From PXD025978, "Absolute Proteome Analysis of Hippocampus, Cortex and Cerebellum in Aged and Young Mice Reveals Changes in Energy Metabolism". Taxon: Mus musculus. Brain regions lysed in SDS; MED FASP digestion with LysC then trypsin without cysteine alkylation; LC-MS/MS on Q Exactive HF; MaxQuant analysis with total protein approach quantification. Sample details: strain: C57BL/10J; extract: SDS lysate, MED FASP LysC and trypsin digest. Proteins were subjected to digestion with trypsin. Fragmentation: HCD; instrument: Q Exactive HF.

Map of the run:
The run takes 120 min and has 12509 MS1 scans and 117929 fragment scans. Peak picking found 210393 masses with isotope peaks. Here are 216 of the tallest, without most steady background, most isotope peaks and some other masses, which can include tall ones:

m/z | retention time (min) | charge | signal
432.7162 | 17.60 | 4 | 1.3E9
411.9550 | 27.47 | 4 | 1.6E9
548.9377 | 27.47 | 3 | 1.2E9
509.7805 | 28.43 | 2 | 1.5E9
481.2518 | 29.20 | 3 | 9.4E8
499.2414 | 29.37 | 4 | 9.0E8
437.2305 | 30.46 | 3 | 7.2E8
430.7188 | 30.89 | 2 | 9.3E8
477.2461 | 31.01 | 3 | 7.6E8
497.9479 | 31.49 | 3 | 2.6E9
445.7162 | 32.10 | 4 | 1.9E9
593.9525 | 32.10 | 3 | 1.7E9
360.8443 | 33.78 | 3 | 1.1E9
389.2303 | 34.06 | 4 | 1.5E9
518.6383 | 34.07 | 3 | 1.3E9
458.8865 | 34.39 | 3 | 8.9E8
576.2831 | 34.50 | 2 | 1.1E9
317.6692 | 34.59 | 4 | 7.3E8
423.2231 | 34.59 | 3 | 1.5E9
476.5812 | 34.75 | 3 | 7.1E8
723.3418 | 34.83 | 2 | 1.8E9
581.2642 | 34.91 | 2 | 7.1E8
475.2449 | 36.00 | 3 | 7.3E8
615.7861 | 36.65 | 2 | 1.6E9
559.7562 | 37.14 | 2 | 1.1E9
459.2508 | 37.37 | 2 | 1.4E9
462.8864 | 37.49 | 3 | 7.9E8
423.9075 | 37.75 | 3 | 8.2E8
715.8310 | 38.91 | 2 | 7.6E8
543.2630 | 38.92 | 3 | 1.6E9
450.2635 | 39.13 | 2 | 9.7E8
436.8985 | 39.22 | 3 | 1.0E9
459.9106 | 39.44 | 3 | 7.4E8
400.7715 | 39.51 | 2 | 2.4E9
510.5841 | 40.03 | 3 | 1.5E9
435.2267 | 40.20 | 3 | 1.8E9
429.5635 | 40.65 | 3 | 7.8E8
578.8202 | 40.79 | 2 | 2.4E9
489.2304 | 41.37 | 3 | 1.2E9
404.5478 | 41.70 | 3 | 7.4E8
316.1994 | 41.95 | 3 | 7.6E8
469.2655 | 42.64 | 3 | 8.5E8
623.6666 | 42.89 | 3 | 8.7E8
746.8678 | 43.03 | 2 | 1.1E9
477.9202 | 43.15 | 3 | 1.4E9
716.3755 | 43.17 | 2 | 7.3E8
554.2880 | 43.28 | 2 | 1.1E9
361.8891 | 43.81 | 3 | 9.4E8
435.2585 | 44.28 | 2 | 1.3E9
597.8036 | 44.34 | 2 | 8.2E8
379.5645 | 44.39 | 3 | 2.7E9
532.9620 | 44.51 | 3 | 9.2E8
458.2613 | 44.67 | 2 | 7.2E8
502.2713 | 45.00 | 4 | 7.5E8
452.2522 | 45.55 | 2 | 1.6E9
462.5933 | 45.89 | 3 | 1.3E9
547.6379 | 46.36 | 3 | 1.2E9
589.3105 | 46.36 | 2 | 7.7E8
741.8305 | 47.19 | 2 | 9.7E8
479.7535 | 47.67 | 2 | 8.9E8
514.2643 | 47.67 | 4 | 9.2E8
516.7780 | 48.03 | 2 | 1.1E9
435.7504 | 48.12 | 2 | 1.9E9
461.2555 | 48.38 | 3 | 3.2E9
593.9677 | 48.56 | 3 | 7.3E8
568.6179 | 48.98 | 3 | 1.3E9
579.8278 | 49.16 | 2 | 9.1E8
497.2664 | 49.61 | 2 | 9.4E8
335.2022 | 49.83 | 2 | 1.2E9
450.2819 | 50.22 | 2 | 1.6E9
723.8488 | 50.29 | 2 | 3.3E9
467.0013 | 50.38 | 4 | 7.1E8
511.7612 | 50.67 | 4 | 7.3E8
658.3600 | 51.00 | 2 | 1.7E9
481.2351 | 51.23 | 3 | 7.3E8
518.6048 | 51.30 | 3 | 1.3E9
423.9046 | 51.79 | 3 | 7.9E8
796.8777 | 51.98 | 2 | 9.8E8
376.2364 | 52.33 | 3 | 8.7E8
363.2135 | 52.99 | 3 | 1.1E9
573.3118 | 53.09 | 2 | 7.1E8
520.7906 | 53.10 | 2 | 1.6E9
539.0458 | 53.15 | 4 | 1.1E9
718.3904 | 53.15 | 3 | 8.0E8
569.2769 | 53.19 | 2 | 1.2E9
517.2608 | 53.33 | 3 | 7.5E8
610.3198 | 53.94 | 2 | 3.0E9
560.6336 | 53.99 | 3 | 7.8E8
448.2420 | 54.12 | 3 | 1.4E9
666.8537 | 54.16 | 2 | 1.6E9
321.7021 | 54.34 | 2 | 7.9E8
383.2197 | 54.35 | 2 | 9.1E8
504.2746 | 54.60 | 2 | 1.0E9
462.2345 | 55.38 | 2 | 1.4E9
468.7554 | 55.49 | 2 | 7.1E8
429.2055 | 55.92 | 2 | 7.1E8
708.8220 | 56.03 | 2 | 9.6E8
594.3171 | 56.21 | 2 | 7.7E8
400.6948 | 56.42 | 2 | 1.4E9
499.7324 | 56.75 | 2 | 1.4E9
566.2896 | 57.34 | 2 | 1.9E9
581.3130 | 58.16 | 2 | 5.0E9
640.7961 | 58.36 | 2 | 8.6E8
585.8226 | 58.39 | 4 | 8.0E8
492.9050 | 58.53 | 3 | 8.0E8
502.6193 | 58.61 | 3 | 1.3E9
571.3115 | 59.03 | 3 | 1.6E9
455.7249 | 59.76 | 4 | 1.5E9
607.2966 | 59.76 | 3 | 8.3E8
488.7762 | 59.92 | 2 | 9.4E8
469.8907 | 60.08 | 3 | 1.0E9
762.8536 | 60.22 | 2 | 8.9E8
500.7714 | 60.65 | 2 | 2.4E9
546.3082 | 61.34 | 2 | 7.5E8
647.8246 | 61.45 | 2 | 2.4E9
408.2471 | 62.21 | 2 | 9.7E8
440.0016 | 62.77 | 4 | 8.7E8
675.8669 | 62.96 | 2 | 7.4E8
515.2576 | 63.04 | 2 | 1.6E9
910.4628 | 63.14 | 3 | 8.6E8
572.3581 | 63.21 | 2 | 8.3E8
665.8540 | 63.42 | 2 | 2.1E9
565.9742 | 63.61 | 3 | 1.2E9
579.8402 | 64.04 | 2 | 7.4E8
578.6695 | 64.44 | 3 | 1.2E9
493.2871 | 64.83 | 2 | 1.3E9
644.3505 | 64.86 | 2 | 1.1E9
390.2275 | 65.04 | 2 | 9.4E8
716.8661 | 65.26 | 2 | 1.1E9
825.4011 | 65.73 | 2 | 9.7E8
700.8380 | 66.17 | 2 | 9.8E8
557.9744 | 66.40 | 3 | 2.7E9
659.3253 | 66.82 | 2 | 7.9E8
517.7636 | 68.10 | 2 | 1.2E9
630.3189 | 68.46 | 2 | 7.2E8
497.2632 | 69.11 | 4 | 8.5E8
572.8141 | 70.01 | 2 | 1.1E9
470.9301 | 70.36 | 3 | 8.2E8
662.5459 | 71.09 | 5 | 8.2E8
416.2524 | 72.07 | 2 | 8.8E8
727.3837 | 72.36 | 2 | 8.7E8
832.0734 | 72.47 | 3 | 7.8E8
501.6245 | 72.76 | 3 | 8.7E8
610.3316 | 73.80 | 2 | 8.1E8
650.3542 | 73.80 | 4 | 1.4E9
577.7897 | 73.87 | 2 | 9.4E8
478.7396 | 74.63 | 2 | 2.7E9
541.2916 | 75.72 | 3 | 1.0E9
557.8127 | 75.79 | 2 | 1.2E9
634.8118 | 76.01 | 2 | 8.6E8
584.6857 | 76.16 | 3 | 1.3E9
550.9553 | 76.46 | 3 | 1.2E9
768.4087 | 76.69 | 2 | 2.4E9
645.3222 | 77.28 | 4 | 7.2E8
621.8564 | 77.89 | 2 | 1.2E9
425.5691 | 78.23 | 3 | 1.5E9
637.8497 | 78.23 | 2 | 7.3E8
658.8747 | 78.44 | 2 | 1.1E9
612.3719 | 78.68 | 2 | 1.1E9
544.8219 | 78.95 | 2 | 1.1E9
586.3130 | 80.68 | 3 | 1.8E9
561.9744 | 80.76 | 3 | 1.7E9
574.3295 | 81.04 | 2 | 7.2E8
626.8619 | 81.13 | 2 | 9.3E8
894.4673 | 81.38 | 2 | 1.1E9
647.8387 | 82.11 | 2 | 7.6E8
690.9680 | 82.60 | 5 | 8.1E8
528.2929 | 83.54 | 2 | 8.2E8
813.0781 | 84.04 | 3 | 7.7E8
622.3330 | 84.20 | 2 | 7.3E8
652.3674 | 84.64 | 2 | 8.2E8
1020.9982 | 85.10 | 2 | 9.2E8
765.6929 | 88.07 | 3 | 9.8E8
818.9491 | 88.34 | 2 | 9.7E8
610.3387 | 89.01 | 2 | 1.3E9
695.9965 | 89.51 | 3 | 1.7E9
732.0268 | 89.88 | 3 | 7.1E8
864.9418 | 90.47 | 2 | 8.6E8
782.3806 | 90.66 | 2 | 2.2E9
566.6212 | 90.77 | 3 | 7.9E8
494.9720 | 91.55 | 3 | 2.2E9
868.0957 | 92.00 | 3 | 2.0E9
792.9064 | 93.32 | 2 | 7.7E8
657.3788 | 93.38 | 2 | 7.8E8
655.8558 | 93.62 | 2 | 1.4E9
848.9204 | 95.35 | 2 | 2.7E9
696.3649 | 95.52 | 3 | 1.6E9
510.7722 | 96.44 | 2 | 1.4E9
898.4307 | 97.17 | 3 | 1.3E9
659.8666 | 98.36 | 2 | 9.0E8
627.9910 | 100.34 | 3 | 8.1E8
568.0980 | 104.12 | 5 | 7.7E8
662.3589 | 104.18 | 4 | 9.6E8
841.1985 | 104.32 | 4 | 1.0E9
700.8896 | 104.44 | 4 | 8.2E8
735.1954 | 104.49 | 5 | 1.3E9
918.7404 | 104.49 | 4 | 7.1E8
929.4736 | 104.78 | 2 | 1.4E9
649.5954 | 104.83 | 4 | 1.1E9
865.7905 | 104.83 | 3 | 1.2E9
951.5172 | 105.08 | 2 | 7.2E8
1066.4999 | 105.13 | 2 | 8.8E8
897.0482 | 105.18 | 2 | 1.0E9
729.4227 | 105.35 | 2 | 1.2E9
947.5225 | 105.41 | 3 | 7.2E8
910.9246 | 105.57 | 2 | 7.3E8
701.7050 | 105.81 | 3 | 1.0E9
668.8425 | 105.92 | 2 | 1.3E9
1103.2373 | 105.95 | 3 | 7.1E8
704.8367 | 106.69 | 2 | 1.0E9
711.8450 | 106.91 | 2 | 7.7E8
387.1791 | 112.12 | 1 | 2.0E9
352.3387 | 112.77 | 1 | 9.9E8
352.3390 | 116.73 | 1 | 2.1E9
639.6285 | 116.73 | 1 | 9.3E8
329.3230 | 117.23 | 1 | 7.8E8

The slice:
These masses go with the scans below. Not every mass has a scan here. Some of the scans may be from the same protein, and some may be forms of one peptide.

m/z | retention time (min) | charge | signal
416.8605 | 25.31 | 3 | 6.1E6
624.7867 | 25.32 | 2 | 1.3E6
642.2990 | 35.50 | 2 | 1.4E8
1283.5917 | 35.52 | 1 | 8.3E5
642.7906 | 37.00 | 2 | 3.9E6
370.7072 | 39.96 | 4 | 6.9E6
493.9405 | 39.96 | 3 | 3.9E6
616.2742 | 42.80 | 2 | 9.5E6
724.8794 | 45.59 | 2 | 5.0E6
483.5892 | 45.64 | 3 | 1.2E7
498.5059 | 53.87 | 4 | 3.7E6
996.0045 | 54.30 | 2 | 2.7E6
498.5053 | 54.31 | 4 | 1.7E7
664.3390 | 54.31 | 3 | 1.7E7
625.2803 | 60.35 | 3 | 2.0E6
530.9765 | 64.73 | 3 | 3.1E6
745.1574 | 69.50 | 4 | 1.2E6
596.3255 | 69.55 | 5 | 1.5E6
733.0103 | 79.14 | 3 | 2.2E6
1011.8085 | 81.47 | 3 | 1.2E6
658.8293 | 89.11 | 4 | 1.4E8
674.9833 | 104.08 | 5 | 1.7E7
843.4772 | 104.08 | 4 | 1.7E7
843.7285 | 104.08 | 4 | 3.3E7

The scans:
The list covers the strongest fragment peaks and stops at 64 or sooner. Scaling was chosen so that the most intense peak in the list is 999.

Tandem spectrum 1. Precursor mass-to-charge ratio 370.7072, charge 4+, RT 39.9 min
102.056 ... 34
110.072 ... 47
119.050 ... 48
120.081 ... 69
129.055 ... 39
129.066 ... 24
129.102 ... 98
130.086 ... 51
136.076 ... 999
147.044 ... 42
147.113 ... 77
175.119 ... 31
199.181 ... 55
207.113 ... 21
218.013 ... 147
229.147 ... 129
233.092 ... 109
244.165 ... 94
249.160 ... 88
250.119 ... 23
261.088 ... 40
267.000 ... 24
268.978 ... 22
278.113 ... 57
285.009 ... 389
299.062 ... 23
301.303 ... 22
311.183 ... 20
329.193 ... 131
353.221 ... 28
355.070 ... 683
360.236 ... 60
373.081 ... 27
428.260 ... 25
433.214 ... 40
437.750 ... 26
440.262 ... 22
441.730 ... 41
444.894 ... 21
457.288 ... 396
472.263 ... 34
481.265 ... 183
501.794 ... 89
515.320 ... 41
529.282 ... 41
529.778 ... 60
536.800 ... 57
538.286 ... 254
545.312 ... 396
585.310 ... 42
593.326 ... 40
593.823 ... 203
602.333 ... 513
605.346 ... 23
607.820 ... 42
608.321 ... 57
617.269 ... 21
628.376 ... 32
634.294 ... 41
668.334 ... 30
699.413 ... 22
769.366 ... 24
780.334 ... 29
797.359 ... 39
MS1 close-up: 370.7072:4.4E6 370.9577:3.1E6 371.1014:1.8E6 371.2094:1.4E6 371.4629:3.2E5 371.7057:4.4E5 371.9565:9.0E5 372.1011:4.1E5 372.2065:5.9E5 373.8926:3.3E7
Leading candidate: IYNSFRELPGRK
Match confidence: 99%
Source protein: NADH dehydrogenase [ubiquinone] 1 alpha subcomplex subunit 10, mitochondrial (Ndufa10, Q99LC3)
Fragment matches: E immonium at 102.056, F immonium at 120.081, y1-H2O at 129.102, y1-NH3 at 130.086, Y immonium at 136.076, y1 at 147.113, y4++ at 229.147, a2 at 249.160, int. YN-CO at 250.119, int. YN at 278.113, int. PGR at 311.183, y3 at 360.236, y7++ at 428.260, y4-NH3 at 440.262, y4 at 457.288, y8++ at 501.794, y9-NH3++ at 536.800, y9++ at 545.312, y10-H2O++ at 593.326, y10-NH3++ at 593.823, y10++ at 602.333, y6 at 699.413

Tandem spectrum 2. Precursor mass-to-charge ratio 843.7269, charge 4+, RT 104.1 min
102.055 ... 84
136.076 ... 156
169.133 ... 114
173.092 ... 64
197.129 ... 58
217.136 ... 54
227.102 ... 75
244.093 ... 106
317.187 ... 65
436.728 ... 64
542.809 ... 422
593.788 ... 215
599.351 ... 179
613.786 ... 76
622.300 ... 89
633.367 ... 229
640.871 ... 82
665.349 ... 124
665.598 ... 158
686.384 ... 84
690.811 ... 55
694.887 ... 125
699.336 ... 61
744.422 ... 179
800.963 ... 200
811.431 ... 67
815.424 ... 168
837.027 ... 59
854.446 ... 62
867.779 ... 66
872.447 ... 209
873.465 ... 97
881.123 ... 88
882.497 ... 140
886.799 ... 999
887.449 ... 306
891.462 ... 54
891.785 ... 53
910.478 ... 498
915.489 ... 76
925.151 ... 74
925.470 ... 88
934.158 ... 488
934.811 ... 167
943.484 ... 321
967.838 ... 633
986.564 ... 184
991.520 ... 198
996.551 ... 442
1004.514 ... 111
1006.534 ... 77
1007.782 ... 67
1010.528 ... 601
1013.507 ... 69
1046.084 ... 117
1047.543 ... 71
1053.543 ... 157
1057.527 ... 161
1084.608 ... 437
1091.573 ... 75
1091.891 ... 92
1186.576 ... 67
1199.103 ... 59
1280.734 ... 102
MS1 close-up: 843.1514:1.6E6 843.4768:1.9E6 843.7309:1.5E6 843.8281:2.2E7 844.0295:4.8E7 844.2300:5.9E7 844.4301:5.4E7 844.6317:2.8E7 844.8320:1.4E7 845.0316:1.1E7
Leading candidate: RLTLPEYLPPHAVIYIDVPVPEVQSRIQK picked at isotope +1
Match confidence: 90%
Source protein: NADH dehydrogenase [ubiquinone] 1 alpha subcomplex subunit 10, mitochondrial (Ndufa10, Q99LC3)
Fragment matches: E immonium at 102.055, Y immonium at 136.076, y9++ at 542.809, y11++ at 640.871, b12++ at 694.887, b13++ at 744.422, b14++ at 800.963, b15++ at 882.497, b8 at 986.564, b17++ at 996.551, b18++ at 1046.084, y9 at 1084.608, y11 at 1280.734

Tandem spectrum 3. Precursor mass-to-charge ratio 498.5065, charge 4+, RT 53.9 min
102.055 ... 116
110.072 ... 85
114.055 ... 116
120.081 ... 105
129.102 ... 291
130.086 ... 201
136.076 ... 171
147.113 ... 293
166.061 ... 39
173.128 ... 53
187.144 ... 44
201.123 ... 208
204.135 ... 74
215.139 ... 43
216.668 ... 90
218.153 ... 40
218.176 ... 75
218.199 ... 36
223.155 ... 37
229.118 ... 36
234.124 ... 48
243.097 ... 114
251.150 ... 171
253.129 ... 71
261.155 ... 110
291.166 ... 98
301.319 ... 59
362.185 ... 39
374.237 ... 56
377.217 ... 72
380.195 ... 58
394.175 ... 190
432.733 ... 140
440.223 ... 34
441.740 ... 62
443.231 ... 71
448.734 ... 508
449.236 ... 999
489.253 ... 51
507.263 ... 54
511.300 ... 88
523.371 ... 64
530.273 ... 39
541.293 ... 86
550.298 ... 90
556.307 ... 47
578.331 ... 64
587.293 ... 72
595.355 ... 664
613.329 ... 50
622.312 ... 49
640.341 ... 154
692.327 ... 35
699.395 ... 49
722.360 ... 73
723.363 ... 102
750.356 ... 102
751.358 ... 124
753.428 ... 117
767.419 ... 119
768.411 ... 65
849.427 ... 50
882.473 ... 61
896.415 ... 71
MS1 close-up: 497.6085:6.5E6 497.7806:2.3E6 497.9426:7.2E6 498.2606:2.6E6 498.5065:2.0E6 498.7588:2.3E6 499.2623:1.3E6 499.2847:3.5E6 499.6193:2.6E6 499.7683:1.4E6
Leading candidate: LHEYSRVITVDGNICSGK
Match confidence: 99%
Source protein: NADH dehydrogenase [ubiquinone] 1 alpha subcomplex subunit 10, mitochondrial (Ndufa10, Q99LC3)
Fragment matches: E immonium at 102.055, H immonium at 110.072, y1-H2O at 129.102, y1-NH3 at 130.086, Y immonium at 136.076, y1 at 147.113, y2 at 204.135, a2 at 223.155, b2 at 251.150, y3 at 291.166, b3-H2O at 362.185, b3 at 380.195, y4 at 394.175, b7++ at 443.231, y5-H2O at 489.253, y5 at 507.263, b9-H2O++ at 541.293, b9++ at 550.298

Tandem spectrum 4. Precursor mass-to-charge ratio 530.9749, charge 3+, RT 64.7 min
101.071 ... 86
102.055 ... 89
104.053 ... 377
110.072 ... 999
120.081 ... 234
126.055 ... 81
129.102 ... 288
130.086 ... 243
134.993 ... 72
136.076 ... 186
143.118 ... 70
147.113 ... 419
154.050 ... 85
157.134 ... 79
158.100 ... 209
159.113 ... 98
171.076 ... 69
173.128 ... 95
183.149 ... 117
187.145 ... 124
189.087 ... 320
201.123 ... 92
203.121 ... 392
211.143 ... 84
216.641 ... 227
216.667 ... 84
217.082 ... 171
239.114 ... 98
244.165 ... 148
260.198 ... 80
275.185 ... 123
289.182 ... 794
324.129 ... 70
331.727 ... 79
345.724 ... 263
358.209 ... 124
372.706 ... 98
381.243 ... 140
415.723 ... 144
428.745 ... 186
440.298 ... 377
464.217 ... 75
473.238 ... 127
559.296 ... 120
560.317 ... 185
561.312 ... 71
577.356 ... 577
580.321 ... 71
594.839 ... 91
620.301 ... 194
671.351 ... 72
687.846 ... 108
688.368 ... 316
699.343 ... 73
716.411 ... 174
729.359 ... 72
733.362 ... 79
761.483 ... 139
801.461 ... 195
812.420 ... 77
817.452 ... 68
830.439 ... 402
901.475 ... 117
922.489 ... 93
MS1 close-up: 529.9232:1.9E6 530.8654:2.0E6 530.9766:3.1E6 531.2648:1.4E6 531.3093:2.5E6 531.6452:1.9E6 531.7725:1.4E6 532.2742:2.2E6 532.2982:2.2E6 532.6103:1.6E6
Leading candidate: RVLAHLAPLFDNPK
Match confidence: 99%
Source protein: Integrator complex subunit 3 (Ints3, Q7TPD0)
Fragment matches: H immonium at 110.072, b2-NH3++ at 120.081, y1-H2O at 129.102, y1-NH3 at 130.086, y1 at 147.113, int. PL-CO at 183.149, int. PL at 211.143, y2 at 244.165, b5++ at 289.182, b6++ at 345.724, y3 at 358.209, b7++ at 381.243, y7++ at 415.723, b4 at 440.298, y4 at 473.238, b5 at 577.356, y5 at 620.301, b7 at 761.483, y7 at 830.439, y8 at 901.475

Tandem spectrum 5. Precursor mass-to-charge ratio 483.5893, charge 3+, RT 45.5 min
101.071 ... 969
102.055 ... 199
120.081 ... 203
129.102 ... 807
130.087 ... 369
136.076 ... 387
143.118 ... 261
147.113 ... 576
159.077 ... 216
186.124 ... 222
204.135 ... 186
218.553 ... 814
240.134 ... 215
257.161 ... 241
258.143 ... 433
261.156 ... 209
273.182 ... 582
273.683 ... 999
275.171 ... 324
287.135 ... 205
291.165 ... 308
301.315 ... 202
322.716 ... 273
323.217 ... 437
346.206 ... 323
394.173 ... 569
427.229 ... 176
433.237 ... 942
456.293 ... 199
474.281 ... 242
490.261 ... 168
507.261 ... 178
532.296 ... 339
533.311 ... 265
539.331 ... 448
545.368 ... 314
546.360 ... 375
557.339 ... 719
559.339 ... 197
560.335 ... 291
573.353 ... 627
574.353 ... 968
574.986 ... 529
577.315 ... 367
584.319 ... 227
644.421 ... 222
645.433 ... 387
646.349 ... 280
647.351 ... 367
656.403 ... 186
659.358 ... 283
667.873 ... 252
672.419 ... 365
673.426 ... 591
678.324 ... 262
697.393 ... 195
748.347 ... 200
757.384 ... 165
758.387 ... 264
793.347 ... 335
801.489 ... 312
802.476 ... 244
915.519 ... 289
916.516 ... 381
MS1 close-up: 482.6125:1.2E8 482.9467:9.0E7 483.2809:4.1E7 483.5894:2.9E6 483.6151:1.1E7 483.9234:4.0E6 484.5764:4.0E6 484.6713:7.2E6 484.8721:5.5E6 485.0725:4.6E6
Against scan 3, this peptide measures about 542.25 Da lighter. Shared peaks include that scan's y1, y2, y3, y4 and y5.
Leading candidate: SRVITVDGNICSGK
Match confidence: 99%
Source protein: NADH dehydrogenase [ubiquinone] 1 alpha subcomplex subunit 10, mitochondrial (Ndufa10, Q99LC3)
Fragment matches: y1-H2O at 129.102, y1-NH3 at 130.087, y1 at 147.113, y2-H2O at 186.124, y2 at 204.135, y3 at 291.165, y4 at 394.173, b4 at 456.293, y5 at 507.261, b5-H2O at 539.331, b5 at 557.339, b6 at 656.403, y7 at 678.324, y8 at 793.347

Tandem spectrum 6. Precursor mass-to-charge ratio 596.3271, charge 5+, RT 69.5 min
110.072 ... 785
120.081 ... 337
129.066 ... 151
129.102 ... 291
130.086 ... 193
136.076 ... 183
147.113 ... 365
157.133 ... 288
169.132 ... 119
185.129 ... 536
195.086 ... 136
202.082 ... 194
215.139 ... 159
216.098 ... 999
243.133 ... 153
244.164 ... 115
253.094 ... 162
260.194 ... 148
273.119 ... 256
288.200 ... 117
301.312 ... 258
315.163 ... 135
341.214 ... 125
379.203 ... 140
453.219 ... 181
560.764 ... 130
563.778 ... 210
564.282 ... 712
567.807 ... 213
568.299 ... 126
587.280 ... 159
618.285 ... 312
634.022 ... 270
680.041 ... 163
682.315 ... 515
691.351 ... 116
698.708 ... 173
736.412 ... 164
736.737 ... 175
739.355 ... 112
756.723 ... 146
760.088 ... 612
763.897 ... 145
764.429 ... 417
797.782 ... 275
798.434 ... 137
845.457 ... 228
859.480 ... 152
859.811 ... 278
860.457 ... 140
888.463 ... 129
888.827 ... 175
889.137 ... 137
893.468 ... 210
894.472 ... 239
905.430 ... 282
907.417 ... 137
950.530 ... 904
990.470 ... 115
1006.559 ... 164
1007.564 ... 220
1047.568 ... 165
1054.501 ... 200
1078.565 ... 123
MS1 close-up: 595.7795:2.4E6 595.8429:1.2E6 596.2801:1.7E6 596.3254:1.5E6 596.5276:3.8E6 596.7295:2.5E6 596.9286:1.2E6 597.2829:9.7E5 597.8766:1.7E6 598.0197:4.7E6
Leading candidate: TNVSGGAIALGHPLGGSGSRITAHLVHELR
Match confidence: 90%
Source protein: 3-ketoacyl-CoA thiolase, mitochondrial (Acaa2, Q8BWT1)
Fragment matches: H immonium at 110.072, int. SGG at 202.082, b2 at 216.098, int. SGGA at 273.119, y2 at 288.200, b3 at 315.163, b7 at 587.280, y18+++ at 634.022, y20+++ at 698.708, y21+++ at 736.412, y22+++ at 760.088, y23+++ at 797.782, y16++ at 845.457, y26+++ at 859.480, y26+++ M+1 at 859.811, y18++ at 950.530, y20++ at 1047.568, b12 at 1078.565

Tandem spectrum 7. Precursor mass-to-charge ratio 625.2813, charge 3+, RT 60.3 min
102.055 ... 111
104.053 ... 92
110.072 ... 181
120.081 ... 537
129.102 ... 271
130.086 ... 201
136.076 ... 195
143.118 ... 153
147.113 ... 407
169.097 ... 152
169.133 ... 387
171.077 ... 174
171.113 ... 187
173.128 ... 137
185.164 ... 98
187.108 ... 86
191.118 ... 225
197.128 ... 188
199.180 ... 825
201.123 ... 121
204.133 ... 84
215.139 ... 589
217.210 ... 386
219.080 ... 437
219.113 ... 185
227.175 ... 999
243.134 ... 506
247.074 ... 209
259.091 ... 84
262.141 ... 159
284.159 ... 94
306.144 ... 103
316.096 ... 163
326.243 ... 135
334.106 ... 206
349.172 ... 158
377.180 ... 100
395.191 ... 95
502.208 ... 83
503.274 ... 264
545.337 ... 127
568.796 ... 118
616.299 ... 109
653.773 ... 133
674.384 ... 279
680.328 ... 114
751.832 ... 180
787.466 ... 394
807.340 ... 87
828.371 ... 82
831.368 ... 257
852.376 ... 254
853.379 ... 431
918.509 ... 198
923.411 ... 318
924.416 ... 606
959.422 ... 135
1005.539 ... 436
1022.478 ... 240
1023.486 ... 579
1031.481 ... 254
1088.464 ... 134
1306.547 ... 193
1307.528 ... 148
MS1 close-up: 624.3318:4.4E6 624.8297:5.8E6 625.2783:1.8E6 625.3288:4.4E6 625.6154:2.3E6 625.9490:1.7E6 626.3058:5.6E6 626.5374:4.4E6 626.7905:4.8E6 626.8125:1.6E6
Leading candidate: IEEPVSMEMDNHLSDK
Match confidence: 99%
Source protein: Integrator complex subunit 3 (Ints3, Q7TPD0)
Fragment matches: E immonium at 102.055, M immonium at 104.053, H immonium at 110.072, y1-H2O at 129.102, y1-NH3 at 130.086, y1 at 147.113, a2 at 215.139, b2 at 243.134, y2 at 262.141, int. PVS at 284.159, y3 at 349.172, y11++ at 653.773, y13++ at 751.832, y14-H2O++ at 807.340, y7 at 828.371, y8 at 959.422, y9 at 1088.464, y11 at 1306.547
Probable second peptide in the scan: ILVAGDTMDSVK (2+, m/z 624.83): b2 at 227.175, b3 at 326.243, y6 at 680.328, y8 at 852.376, y9 at 923.411, y10 at 1022.478

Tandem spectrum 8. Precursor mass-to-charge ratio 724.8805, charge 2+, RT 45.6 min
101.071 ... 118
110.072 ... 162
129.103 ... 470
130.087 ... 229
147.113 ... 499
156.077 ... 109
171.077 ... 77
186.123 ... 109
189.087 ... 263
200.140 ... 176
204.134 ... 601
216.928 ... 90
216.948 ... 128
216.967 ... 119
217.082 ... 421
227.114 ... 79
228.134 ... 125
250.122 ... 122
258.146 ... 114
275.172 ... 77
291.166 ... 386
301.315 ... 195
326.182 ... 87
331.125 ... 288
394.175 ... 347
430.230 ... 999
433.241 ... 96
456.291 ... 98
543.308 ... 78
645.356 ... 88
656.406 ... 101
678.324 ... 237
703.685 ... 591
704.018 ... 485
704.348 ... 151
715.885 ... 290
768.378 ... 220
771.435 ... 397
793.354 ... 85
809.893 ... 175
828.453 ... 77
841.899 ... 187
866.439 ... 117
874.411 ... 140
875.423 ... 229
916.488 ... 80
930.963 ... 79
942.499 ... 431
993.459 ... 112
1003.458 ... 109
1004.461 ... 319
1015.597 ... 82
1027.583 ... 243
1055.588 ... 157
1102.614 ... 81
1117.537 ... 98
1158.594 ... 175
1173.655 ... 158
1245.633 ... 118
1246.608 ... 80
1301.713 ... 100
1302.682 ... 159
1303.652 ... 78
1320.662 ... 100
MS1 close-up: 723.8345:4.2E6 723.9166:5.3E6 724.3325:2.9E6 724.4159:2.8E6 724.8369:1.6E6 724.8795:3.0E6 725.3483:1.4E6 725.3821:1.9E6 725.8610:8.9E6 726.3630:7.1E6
Same neutral mass as scan 5, at another charge and at about the same time. Recurring here: scan 5's b4, b6, y1, y2, y3, y4, y7 and y8.
Leading candidate: SRVITVDGNICSGK
Match confidence: 99%
Source protein: NADH dehydrogenase [ubiquinone] 1 alpha subcomplex subunit 10, mitochondrial (Ndufa10, Q99LC3)
Fragment matches: y1-H2O at 129.103, y1-NH3 at 130.087, y1 at 147.113, y2-H2O at 186.123, y2 at 204.134, b2-NH3 at 227.114, y3 at 291.166, b3-NH3 at 326.182, y4 at 394.175, b4 at 456.291, b6 at 656.406, y7 at 678.324, b7 at 771.435, y8 at 793.354, b8 at 828.453, y9-H2O at 874.411, b9 at 942.499, y10 at 993.459, a10 at 1027.583, b10 at 1055.588, b11 at 1158.594, b12 at 1245.633

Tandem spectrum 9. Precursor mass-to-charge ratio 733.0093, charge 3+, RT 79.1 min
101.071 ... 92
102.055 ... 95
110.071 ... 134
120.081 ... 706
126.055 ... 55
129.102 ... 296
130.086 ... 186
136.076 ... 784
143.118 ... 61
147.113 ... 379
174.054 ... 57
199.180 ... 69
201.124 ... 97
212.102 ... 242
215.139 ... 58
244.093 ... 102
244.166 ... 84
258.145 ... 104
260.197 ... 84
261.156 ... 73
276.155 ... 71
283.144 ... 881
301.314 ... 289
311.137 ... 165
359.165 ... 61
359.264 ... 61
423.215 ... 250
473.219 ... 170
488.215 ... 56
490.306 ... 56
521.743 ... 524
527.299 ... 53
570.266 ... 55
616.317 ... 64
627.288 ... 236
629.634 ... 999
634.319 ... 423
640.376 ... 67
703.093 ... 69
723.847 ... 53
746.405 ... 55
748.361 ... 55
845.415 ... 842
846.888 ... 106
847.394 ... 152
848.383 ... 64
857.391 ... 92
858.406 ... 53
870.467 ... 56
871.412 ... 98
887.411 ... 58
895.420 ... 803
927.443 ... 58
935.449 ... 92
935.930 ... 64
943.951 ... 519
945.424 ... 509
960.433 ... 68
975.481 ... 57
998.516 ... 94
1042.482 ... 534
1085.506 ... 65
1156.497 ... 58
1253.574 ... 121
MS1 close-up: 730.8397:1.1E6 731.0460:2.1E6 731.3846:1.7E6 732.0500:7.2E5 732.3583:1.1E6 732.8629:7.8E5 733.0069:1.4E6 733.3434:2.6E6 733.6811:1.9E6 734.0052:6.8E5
Leading candidate: FYPPGCRVTCIDPNPNFEK
Match confidence: 99%
Source protein: UbiE1 (Tmt1a, Q1XG79)
Fragment matches: E immonium at 102.055, F immonium at 120.081, y1-H2O at 129.102, y1-NH3 at 130.086, Y immonium at 136.076, y1 at 147.113, int. VT at 201.124, int. PN at 212.102, y2-H2O at 258.145, y2 at 276.155, a2 at 283.144, b2 at 311.137, y7++ at 423.215, int. PNFE at 488.215, int. PNPNF at 570.266, y5-H2O at 616.317, y17+++ at 629.634, y5 at 634.319, y6 at 748.361, y7 at 845.415, y15++ at 846.888, y15++ M+1 at 847.394, y16++ at 895.420, y17++ at 943.951, y8 at 960.433

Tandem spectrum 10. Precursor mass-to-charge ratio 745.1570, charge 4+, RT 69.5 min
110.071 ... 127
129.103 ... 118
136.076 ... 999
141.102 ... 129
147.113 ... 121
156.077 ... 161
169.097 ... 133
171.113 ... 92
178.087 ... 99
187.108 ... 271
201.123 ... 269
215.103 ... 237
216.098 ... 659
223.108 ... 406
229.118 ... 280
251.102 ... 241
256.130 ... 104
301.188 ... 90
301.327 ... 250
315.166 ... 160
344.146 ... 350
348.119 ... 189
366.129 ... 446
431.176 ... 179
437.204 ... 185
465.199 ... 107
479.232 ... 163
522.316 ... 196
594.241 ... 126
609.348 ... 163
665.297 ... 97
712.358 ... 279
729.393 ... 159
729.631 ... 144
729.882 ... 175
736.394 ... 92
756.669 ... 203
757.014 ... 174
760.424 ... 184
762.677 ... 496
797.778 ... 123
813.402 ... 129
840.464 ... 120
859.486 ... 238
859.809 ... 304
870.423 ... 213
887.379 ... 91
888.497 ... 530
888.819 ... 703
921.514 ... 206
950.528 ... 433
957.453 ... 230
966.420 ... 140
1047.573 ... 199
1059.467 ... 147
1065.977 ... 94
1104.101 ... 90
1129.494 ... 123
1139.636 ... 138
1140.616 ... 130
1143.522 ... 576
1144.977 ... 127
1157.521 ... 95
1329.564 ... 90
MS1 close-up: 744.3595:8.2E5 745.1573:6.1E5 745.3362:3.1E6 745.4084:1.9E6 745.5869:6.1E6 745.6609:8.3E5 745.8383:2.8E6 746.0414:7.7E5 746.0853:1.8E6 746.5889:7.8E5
The same neutral mass as scan 6, at another charge and at about the same time. Recurring here: scan 6's b2, b3, y18++, y20++, y23+++ and y26+++.
Leading candidate: TNVSGGAIALGHPLGGSGSRITAHLVHELR
Match confidence: 90%
Source protein: 3-ketoacyl-CoA thiolase, mitochondrial (Acaa2, Q8BWT1)
Fragment matches: H immonium at 110.071, b2 at 216.098, b3 at 315.166, b17-H2O++ at 736.394, y23+++ at 797.778, y25+++ at 840.464, y26+++ at 859.486, y27+++ at 888.497, y28+++ at 921.514, y18++ at 950.528, y20++ at 1047.573, y21++ at 1104.101, y22++ at 1139.636

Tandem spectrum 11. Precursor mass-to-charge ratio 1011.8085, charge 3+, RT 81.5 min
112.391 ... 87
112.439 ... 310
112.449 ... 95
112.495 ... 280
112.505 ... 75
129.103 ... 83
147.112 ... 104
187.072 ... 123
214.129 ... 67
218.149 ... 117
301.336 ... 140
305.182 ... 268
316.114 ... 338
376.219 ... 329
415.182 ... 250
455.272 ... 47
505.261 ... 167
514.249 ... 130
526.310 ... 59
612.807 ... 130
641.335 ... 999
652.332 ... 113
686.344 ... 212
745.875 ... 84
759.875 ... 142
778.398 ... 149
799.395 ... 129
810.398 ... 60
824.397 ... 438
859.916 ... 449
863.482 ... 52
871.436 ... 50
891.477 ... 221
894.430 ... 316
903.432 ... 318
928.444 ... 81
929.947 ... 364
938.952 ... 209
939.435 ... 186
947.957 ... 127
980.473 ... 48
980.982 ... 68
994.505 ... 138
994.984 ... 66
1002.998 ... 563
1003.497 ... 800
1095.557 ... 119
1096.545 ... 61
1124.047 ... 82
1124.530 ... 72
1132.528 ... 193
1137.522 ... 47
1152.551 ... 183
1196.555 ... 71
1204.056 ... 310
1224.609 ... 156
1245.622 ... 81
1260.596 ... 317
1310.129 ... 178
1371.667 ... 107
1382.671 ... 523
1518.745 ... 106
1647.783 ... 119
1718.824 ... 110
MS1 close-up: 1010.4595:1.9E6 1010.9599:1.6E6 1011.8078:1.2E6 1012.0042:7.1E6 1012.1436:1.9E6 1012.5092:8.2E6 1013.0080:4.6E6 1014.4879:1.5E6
Leading candidate: DAEVVLCGGTESMSQSPYCVRNVRFGTK
Match confidence: 90%
Source protein: 3-ketoacyl-CoA thiolase, mitochondrial (Acaa2, Q8BWT1)
Fragment matches: y1-H2O at 129.103, y1 at 147.112, b2 at 187.072, y3 at 305.182, b3 at 316.114, b4 at 415.182, b5 at 514.249, y15++ at 871.436, y16-NH3++ at 928.444, y17++ at 980.473, y17++ M+1 at 980.982, y20++ at 1124.047, y21++ at 1152.551, y22++ at 1204.056, y23++ at 1260.596, y24++ at 1310.129
Probable second peptide in the scan: GRQLADHLGFEFFEASAK (2+, m/z 1012.00): b2 at 214.129, y2 at 218.149, y4 at 376.219, b4 at 455.272, y5 at 505.261, b5 at 526.310, b6 at 641.335, y6 at 652.332, b7 at 778.398, y7 at 799.395, b8 at 891.477, y10 at 1132.528, b11 at 1224.609, y11 at 1245.622, y12 at 1382.671, b13 at 1518.745, b14 at 1647.783, b15 at 1718.824

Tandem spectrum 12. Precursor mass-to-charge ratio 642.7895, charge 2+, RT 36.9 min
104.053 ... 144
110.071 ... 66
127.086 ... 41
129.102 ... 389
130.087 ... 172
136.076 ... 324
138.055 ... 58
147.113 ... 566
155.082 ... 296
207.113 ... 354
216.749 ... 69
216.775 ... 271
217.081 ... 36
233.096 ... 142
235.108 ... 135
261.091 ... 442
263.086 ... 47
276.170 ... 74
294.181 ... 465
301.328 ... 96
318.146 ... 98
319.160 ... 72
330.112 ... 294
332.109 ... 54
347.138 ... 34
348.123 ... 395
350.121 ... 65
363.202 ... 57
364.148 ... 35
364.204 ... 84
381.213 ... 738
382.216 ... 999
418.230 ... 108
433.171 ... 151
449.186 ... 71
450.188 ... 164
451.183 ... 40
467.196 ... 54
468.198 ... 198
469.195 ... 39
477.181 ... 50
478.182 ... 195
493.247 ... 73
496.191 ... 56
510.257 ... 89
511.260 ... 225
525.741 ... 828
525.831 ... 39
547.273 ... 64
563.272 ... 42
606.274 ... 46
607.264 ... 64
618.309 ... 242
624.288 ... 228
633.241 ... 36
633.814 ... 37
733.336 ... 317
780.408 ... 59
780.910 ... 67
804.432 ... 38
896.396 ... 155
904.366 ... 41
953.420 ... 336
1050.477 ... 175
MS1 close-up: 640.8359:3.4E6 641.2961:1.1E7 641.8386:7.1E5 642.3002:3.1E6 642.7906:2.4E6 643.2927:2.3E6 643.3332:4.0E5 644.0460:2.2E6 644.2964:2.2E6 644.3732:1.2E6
Leading candidate: YAPGYN[Deamidated]AEVGDK
Match confidence: 99%
Source protein: NADH dehydrogenase [ubiquinone] 1 alpha subcomplex subunit 10, mitochondrial (Ndufa10, Q99LC3)
Fragment matches: y1-H2O at 129.102, y1-NH3 at 130.087, Y immonium at 136.076, y1 at 147.113, a2 at 207.113, b2 at 235.108, int. PGY at 318.146, y3 at 319.160, y4 at 418.230, int. PGYN[Deamidated] at 433.171, y10++ at 525.741, y5 at 547.273, y6 at 618.309, y7 at 733.336, y8 at 896.396, y9 at 953.420, y10 at 1050.477

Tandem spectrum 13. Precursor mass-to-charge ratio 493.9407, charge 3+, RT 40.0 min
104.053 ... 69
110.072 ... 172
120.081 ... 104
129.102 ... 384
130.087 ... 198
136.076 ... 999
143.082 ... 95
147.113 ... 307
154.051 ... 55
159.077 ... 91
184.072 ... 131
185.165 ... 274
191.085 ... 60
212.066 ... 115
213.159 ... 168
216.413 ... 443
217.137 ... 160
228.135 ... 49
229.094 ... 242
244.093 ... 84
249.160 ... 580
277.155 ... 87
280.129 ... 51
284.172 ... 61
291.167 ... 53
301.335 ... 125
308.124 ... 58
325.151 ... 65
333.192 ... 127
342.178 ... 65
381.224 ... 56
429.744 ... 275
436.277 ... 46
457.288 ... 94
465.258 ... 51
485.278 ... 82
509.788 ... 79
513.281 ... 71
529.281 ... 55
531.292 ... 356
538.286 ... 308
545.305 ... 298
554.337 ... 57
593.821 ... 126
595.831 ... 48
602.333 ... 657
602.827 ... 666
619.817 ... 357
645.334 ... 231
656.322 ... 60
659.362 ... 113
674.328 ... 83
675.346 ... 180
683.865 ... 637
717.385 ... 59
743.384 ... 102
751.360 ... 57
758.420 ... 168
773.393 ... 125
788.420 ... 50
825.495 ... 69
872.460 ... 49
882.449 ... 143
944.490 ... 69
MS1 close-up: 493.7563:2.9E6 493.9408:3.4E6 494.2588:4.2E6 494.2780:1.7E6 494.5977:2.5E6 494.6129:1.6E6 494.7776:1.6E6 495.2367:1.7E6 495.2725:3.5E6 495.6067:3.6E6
Same neutral mass as scan 1, at another charge and at about the same time. Shared peaks include scan 1's y1, y4 and y10++.
Leading candidate: IYNSFRELPGRK
Match confidence: 90%
Source protein: NADH dehydrogenase [ubiquinone] 1 alpha subcomplex subunit 10, mitochondrial (Ndufa10, Q99LC3)
Fragment matches: F immonium at 120.081, y1-H2O at 129.102, y1-NH3 at 130.087, Y immonium at 136.076, y1 at 147.113, a2 at 249.160, b2 at 277.155, y4 at 457.288, y10-NH3++ at 593.821, y10++ at 602.333, y11-NH3++ at 675.346, y11++ at 683.865
Probable second peptide in the scan: NNLNPTWK (2+, m/z 493.76): b2 at 229.094, y2 at 333.192, b3 at 342.178, y4 at 531.292, y5 at 645.334, y6 at 758.420, y7 at 872.460

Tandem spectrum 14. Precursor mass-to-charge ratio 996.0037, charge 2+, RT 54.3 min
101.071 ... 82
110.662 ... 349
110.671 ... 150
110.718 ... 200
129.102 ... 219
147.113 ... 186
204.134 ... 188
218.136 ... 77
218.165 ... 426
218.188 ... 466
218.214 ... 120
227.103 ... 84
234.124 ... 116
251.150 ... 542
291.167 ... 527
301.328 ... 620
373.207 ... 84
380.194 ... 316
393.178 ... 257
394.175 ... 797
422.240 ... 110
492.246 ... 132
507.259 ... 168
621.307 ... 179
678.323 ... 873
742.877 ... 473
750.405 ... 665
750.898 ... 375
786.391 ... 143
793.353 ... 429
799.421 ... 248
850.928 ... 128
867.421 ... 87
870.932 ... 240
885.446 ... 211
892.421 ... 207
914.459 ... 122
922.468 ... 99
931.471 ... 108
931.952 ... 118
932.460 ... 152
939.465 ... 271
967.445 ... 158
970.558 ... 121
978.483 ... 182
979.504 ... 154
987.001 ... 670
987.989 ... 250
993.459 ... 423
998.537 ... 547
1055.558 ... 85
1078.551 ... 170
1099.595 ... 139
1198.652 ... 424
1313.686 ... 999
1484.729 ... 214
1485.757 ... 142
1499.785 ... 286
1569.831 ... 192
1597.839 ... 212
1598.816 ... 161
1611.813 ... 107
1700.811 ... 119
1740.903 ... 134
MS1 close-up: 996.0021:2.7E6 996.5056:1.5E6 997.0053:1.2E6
The same neutral mass as scan 3, at another charge and at about the same time. Shared peaks include scan 3's b2, b3, y1, y2, y3, y4 and y5.
Leading candidate: LHEYSRVITVDGNICSGK
Match confidence: 99%
Source protein: NADH dehydrogenase [ubiquinone] 1 alpha subcomplex subunit 10, mitochondrial (Ndufa10, Q99LC3)
Fragment matches: y1-H2O at 129.102, y1 at 147.113, y2 at 204.134, b2 at 251.150, y3 at 291.167, b3 at 380.194, y4 at 394.175, y5 at 507.259, y6 at 621.307, y7 at 678.323, b13++ at 742.877, b6 at 786.391, y8 at 793.353, b14++ at 799.421, b15++ at 850.928, y16++ at 870.932, b7 at 885.446, y9 at 892.421, y17++ at 939.465, prec-H2O++ at 987.001, y10 at 993.459, b8 at 998.537, b9 at 1099.595, b10 at 1198.652, b11 at 1313.686, b13 at 1484.729, a14 at 1569.831, b14 at 1597.839, y15 at 1611.813, b15 at 1700.811

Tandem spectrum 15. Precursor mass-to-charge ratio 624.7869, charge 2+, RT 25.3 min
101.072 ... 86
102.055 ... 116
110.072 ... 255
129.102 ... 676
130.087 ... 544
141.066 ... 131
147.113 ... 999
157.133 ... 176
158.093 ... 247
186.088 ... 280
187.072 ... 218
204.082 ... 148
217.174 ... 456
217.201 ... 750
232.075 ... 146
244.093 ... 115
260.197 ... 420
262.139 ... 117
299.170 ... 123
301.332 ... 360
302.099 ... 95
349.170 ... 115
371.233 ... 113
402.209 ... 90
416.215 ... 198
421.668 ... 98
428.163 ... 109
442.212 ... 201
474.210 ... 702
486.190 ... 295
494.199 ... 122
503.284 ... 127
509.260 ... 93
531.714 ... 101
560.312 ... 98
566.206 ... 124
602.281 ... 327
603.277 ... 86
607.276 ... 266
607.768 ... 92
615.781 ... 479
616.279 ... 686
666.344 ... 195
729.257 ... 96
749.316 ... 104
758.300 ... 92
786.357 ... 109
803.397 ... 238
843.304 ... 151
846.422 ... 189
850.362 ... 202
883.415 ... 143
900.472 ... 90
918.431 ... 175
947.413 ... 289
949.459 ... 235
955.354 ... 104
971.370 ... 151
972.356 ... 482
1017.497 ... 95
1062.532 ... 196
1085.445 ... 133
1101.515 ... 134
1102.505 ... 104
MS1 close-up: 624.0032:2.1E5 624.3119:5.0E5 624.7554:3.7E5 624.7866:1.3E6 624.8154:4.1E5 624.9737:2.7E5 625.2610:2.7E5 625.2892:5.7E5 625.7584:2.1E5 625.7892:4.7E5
Leading candidate: QCVDHYNEIK
Match confidence: 99%
Source protein: NADH dehydrogenase [ubiquinone] 1 alpha subcomplex subunit 10, mitochondrial (Ndufa10, Q99LC3)
Fragment matches: a1 at 101.072, E immonium at 102.055, H immonium at 110.072, y1-H2O at 129.102, y1-NH3 at 130.087, y1 at 147.113, a2 at 204.082, b2 at 232.075, int. NE at 244.093, y2 at 260.197, y3-H2O at 371.233, y6++ at 402.209, b7-H2O++ at 421.668, b4-H2O at 428.163, b8-H2O++ at 486.190, y4 at 503.284, y8++ at 509.260, b5-NH3 at 566.206, prec-H2O++ at 615.781, prec-NH3++ at 616.279, y5 at 666.344, b6-NH3 at 729.257, y6 at 803.397, b7-NH3 at 843.304, y7 at 918.431, b8-H2O at 971.370, b8-NH3 at 972.356, y8 at 1017.497, b9-NH3 at 1085.445, y9-H2O at 1102.505
Probable second peptide in the scan: ADDPTM[Oxidation]GEGPDK (2+, m/z 624.75): b2 at 187.072, y2 at 262.139, b3 at 302.099, y4 at 416.215, y6 at 602.281, y7 at 749.316, y8 at 850.362, y9 at 947.413

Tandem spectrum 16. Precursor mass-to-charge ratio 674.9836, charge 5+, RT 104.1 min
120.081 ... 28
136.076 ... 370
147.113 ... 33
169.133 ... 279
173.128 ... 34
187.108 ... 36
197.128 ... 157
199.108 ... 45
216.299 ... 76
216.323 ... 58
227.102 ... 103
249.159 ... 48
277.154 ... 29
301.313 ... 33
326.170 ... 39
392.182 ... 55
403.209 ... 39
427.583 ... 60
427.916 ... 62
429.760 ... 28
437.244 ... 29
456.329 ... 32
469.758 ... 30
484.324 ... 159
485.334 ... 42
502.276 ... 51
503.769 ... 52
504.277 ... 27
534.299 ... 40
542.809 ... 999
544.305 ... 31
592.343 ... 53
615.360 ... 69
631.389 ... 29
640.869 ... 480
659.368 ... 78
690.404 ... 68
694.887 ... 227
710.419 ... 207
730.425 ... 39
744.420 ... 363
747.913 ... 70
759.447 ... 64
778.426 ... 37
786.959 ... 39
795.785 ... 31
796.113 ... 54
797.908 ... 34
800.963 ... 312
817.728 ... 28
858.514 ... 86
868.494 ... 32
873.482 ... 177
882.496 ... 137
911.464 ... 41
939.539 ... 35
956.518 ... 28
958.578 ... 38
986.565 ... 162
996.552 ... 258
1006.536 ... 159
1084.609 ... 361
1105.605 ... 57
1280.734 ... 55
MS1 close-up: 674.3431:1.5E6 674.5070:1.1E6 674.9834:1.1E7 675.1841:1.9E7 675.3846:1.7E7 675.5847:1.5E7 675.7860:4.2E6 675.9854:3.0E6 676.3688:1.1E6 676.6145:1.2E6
Leading candidate: RLTLPEYLPPHAVIYIDVPVPEVQSRIQK
Match confidence: 99%
Source protein: NADH dehydrogenase [ubiquinone] 1 alpha subcomplex subunit 10, mitochondrial (Ndufa10, Q99LC3)
Fragment matches: Y immonium at 136.076, y1 at 147.113, int. VP-CO at 169.133, int. VP at 197.128, int. PE-CO at 199.108, int. PE at 227.102, int. YL-CO at 249.159, int. YL at 277.154, int. VPE at 326.170, int. YID at 392.182, int. PPHA at 403.209, y11+++ at 427.583, y11+++ M+1 at 427.916, y7++ at 429.760, b7++ at 437.244, a4 at 456.329, b4 at 484.324, int. PPHAV at 502.276, y9-NH3++ at 534.299, y9++ at 542.809, y10++ at 592.343, int. PPHAVI at 615.360, y5 at 631.389, y11++ at 640.869, b11++ at 659.368, y12++ at 690.404, b12++ at 694.887, b6 at 710.419, b13++ at 744.420, y13++ at 747.913, y6 at 759.447, y21+++ at 795.785, y21+++ M+1 at 796.113, b14++ at 800.963, y7 at 858.514, b7 at 873.482, b15++ at 882.496, b8 at 986.565, b17++ at 996.552, y9 at 1084.609, y11 at 1280.734

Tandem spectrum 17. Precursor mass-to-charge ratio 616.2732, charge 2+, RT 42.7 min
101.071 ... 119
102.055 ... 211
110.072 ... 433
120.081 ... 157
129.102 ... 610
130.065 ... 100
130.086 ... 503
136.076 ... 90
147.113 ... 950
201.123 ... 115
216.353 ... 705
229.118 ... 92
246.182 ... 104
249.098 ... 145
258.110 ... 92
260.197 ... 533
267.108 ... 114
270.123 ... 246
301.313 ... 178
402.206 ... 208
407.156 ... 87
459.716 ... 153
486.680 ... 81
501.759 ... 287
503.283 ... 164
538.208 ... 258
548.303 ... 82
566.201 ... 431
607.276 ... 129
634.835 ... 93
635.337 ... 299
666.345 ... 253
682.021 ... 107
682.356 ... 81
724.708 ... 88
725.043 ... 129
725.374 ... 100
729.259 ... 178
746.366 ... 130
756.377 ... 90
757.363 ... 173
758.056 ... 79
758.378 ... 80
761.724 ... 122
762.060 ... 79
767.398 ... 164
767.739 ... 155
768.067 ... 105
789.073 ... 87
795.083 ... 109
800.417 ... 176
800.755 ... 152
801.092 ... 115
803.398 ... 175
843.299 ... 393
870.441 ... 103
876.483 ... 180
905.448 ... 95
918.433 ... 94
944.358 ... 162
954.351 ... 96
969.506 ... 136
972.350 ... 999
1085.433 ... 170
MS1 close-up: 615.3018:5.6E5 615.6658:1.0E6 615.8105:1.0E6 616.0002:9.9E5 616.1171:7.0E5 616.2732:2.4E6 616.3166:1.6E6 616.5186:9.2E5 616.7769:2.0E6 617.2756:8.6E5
Against scan 15, the neutral mass is about 17.03 Da lighter. Recurring here: that scan's y1, y2, y4, y5, y6, y6++ and y7.
Leading candidate: [Gln->pyro-Glu]-QCVDHYNEIK
Match confidence: 99%
Source protein: NADH dehydrogenase [ubiquinone] 1 alpha subcomplex subunit 10, mitochondrial (Ndufa10, Q99LC3)
Fragment matches: Q immonium at 101.071, E immonium at 102.055, H immonium at 110.072, y1-H2O at 129.102, y1-NH3 at 130.086, Y immonium at 136.076, y1 at 147.113, y2 at 260.197, y6++ at 402.206, int. YNE at 407.156, y7++ at 459.716, b8++ at 486.680, y4 at 503.283, a5 at 538.208, b5 at 566.201, prec-H2O++ at 607.276, y5 at 666.345, b6 at 729.259, y6 at 803.398, b7 at 843.299, y7 at 918.433, a8 at 944.358, b8-H2O at 954.351, b8 at 972.350, b9 at 1085.433
Probable second peptide in the scan: GTGREQQIVIQSSGGLSK (3+, m/z 615.67): y6 at 548.303, y7 at 635.337, b8 at 870.441, y9 at 876.483, b9 at 969.506

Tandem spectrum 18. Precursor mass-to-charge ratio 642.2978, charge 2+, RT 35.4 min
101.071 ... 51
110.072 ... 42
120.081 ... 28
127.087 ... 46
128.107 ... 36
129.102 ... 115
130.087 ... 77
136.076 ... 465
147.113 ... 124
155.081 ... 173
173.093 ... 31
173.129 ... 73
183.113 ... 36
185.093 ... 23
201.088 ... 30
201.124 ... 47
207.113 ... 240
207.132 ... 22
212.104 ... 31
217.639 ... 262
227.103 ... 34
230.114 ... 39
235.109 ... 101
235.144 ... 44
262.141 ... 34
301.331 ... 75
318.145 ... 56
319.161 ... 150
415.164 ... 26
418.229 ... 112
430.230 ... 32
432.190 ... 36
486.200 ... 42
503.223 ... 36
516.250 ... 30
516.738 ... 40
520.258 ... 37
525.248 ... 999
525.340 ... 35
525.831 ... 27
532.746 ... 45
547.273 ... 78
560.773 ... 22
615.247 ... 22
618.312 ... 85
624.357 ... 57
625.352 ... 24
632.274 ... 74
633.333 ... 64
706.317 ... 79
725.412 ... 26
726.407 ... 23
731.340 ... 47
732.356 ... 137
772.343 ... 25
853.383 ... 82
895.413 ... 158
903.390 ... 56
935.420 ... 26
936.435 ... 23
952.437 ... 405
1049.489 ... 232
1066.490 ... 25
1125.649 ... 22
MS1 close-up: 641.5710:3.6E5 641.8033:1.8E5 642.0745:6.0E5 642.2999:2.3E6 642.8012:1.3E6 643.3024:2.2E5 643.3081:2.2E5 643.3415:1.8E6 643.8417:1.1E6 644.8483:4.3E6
Relative to scan 12, the neutral mass is about 0.98 Da lighter. Shared peaks include that scan's b2, y1, y3, y4, y5 and y6. Moved by the same mass, divided by the ion's charge: scan 12's y7 to 732.356, y8 to 895.413, y9 to 952.437, y10 to 1049.489, y10++ to 525.248.
Leading candidate: YAPGYNAEVGDK
Match confidence: 99%
Source protein: NADH dehydrogenase [ubiquinone] 1 alpha subcomplex subunit 10, mitochondrial (Ndufa10, Q99LC3)
Fragment matches: int. PG-CO at 127.087, y1-H2O at 129.102, y1-NH3 at 130.087, Y immonium at 136.076, y1 at 147.113, int. PG at 155.081, int. AE-CO at 173.093, int. AE at 201.088, a2 at 207.113, b2 at 235.109, y2 at 262.141, int. PGY at 318.145, y3 at 319.161, y4 at 418.229, int. PGYN at 432.190, int. PGYNA at 503.223, y10-H2O++ at 516.250, y10-NH3++ at 516.738, y10++ at 525.248, y5 at 547.273, y11++ at 560.773, y6 at 618.312, y7 at 732.356, y8 at 895.413, y9-NH3 at 935.420, y9 at 952.437, y10 at 1049.489

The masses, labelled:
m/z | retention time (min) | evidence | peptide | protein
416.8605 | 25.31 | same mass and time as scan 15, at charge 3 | QCVDHYNEIK | Ndufa10
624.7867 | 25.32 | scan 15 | QCVDHYNEIK | Ndufa10
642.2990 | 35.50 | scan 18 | YAPGYNAEVGDK | Ndufa10
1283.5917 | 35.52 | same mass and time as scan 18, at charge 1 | YAPGYNAEVGDK | Ndufa10
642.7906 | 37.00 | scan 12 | YAPGYN[Deamidated]AEVGDK | Ndufa10
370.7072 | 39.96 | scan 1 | IYNSFRELPGRK | Ndufa10
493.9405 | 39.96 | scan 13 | IYNSFRELPGRK | Ndufa10
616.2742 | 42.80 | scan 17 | [Gln->pyro-Glu]-QCVDHYNEIK | Ndufa10
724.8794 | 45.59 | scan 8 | SRVITVDGNICSGK | Ndufa10
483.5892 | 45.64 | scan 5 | SRVITVDGNICSGK | Ndufa10
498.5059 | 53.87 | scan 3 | LHEYSRVITVDGNICSGK | Ndufa10
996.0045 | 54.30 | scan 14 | LHEYSRVITVDGNICSGK | Ndufa10
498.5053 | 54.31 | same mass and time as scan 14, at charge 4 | LHEYSRVITVDGNICSGK | Ndufa10
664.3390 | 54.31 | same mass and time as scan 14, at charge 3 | LHEYSRVITVDGNICSGK | Ndufa10
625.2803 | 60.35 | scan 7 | IEEPVSMEMDNHLSDK | Ints3
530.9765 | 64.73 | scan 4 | RVLAHLAPLFDNPK | Ints3
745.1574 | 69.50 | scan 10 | TNVSGGAIALGHPLGGSGSRITAHLVHELR | Acaa2
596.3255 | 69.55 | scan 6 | TNVSGGAIALGHPLGGSGSRITAHLVHELR | Acaa2
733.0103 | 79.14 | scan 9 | FYPPGCRVTCIDPNPNFEK | Tmt1a
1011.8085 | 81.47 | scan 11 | DAEVVLCGGTESMSQSPYCVRNVRFGTK | Acaa2
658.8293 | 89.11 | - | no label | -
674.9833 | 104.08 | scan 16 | RLTLPEYLPPHAVIYIDVPVPEVQSRIQK | Ndufa10
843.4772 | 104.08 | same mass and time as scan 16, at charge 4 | RLTLPEYLPPHAVIYIDVPVPEVQSRIQK | Ndufa10
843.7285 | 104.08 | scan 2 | RLTLPEYLPPHAVIYIDVPVPEVQSRIQK picked at isotope +1 | Ndufa10

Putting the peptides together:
- Scans 1, 2, 3, 5, 8, 12, 13, 14, 15, 16, 17 and 18: 6 peptides of NADH dehydrogenase [ubiquinone] 1 alpha subcomplex subunit 10, mitochondrial (Ndufa10, Q99LC3). These scans cover residues 53-70, 182-220 and 327-350 of its 355 residues.
- Scans 4 and 7: 2 peptides of Integrator complex subunit 3 (Ints3, Q7TPD0). These scans cover residues 466-479 and 507-522 of its 1041 residues.
- Scans 6, 10 and 11: 2 peptides of 3-ketoacyl-CoA thiolase, mitochondrial (Acaa2, Q8BWT1). These scans cover residues 110-137 and 341-370 of its 397 residues.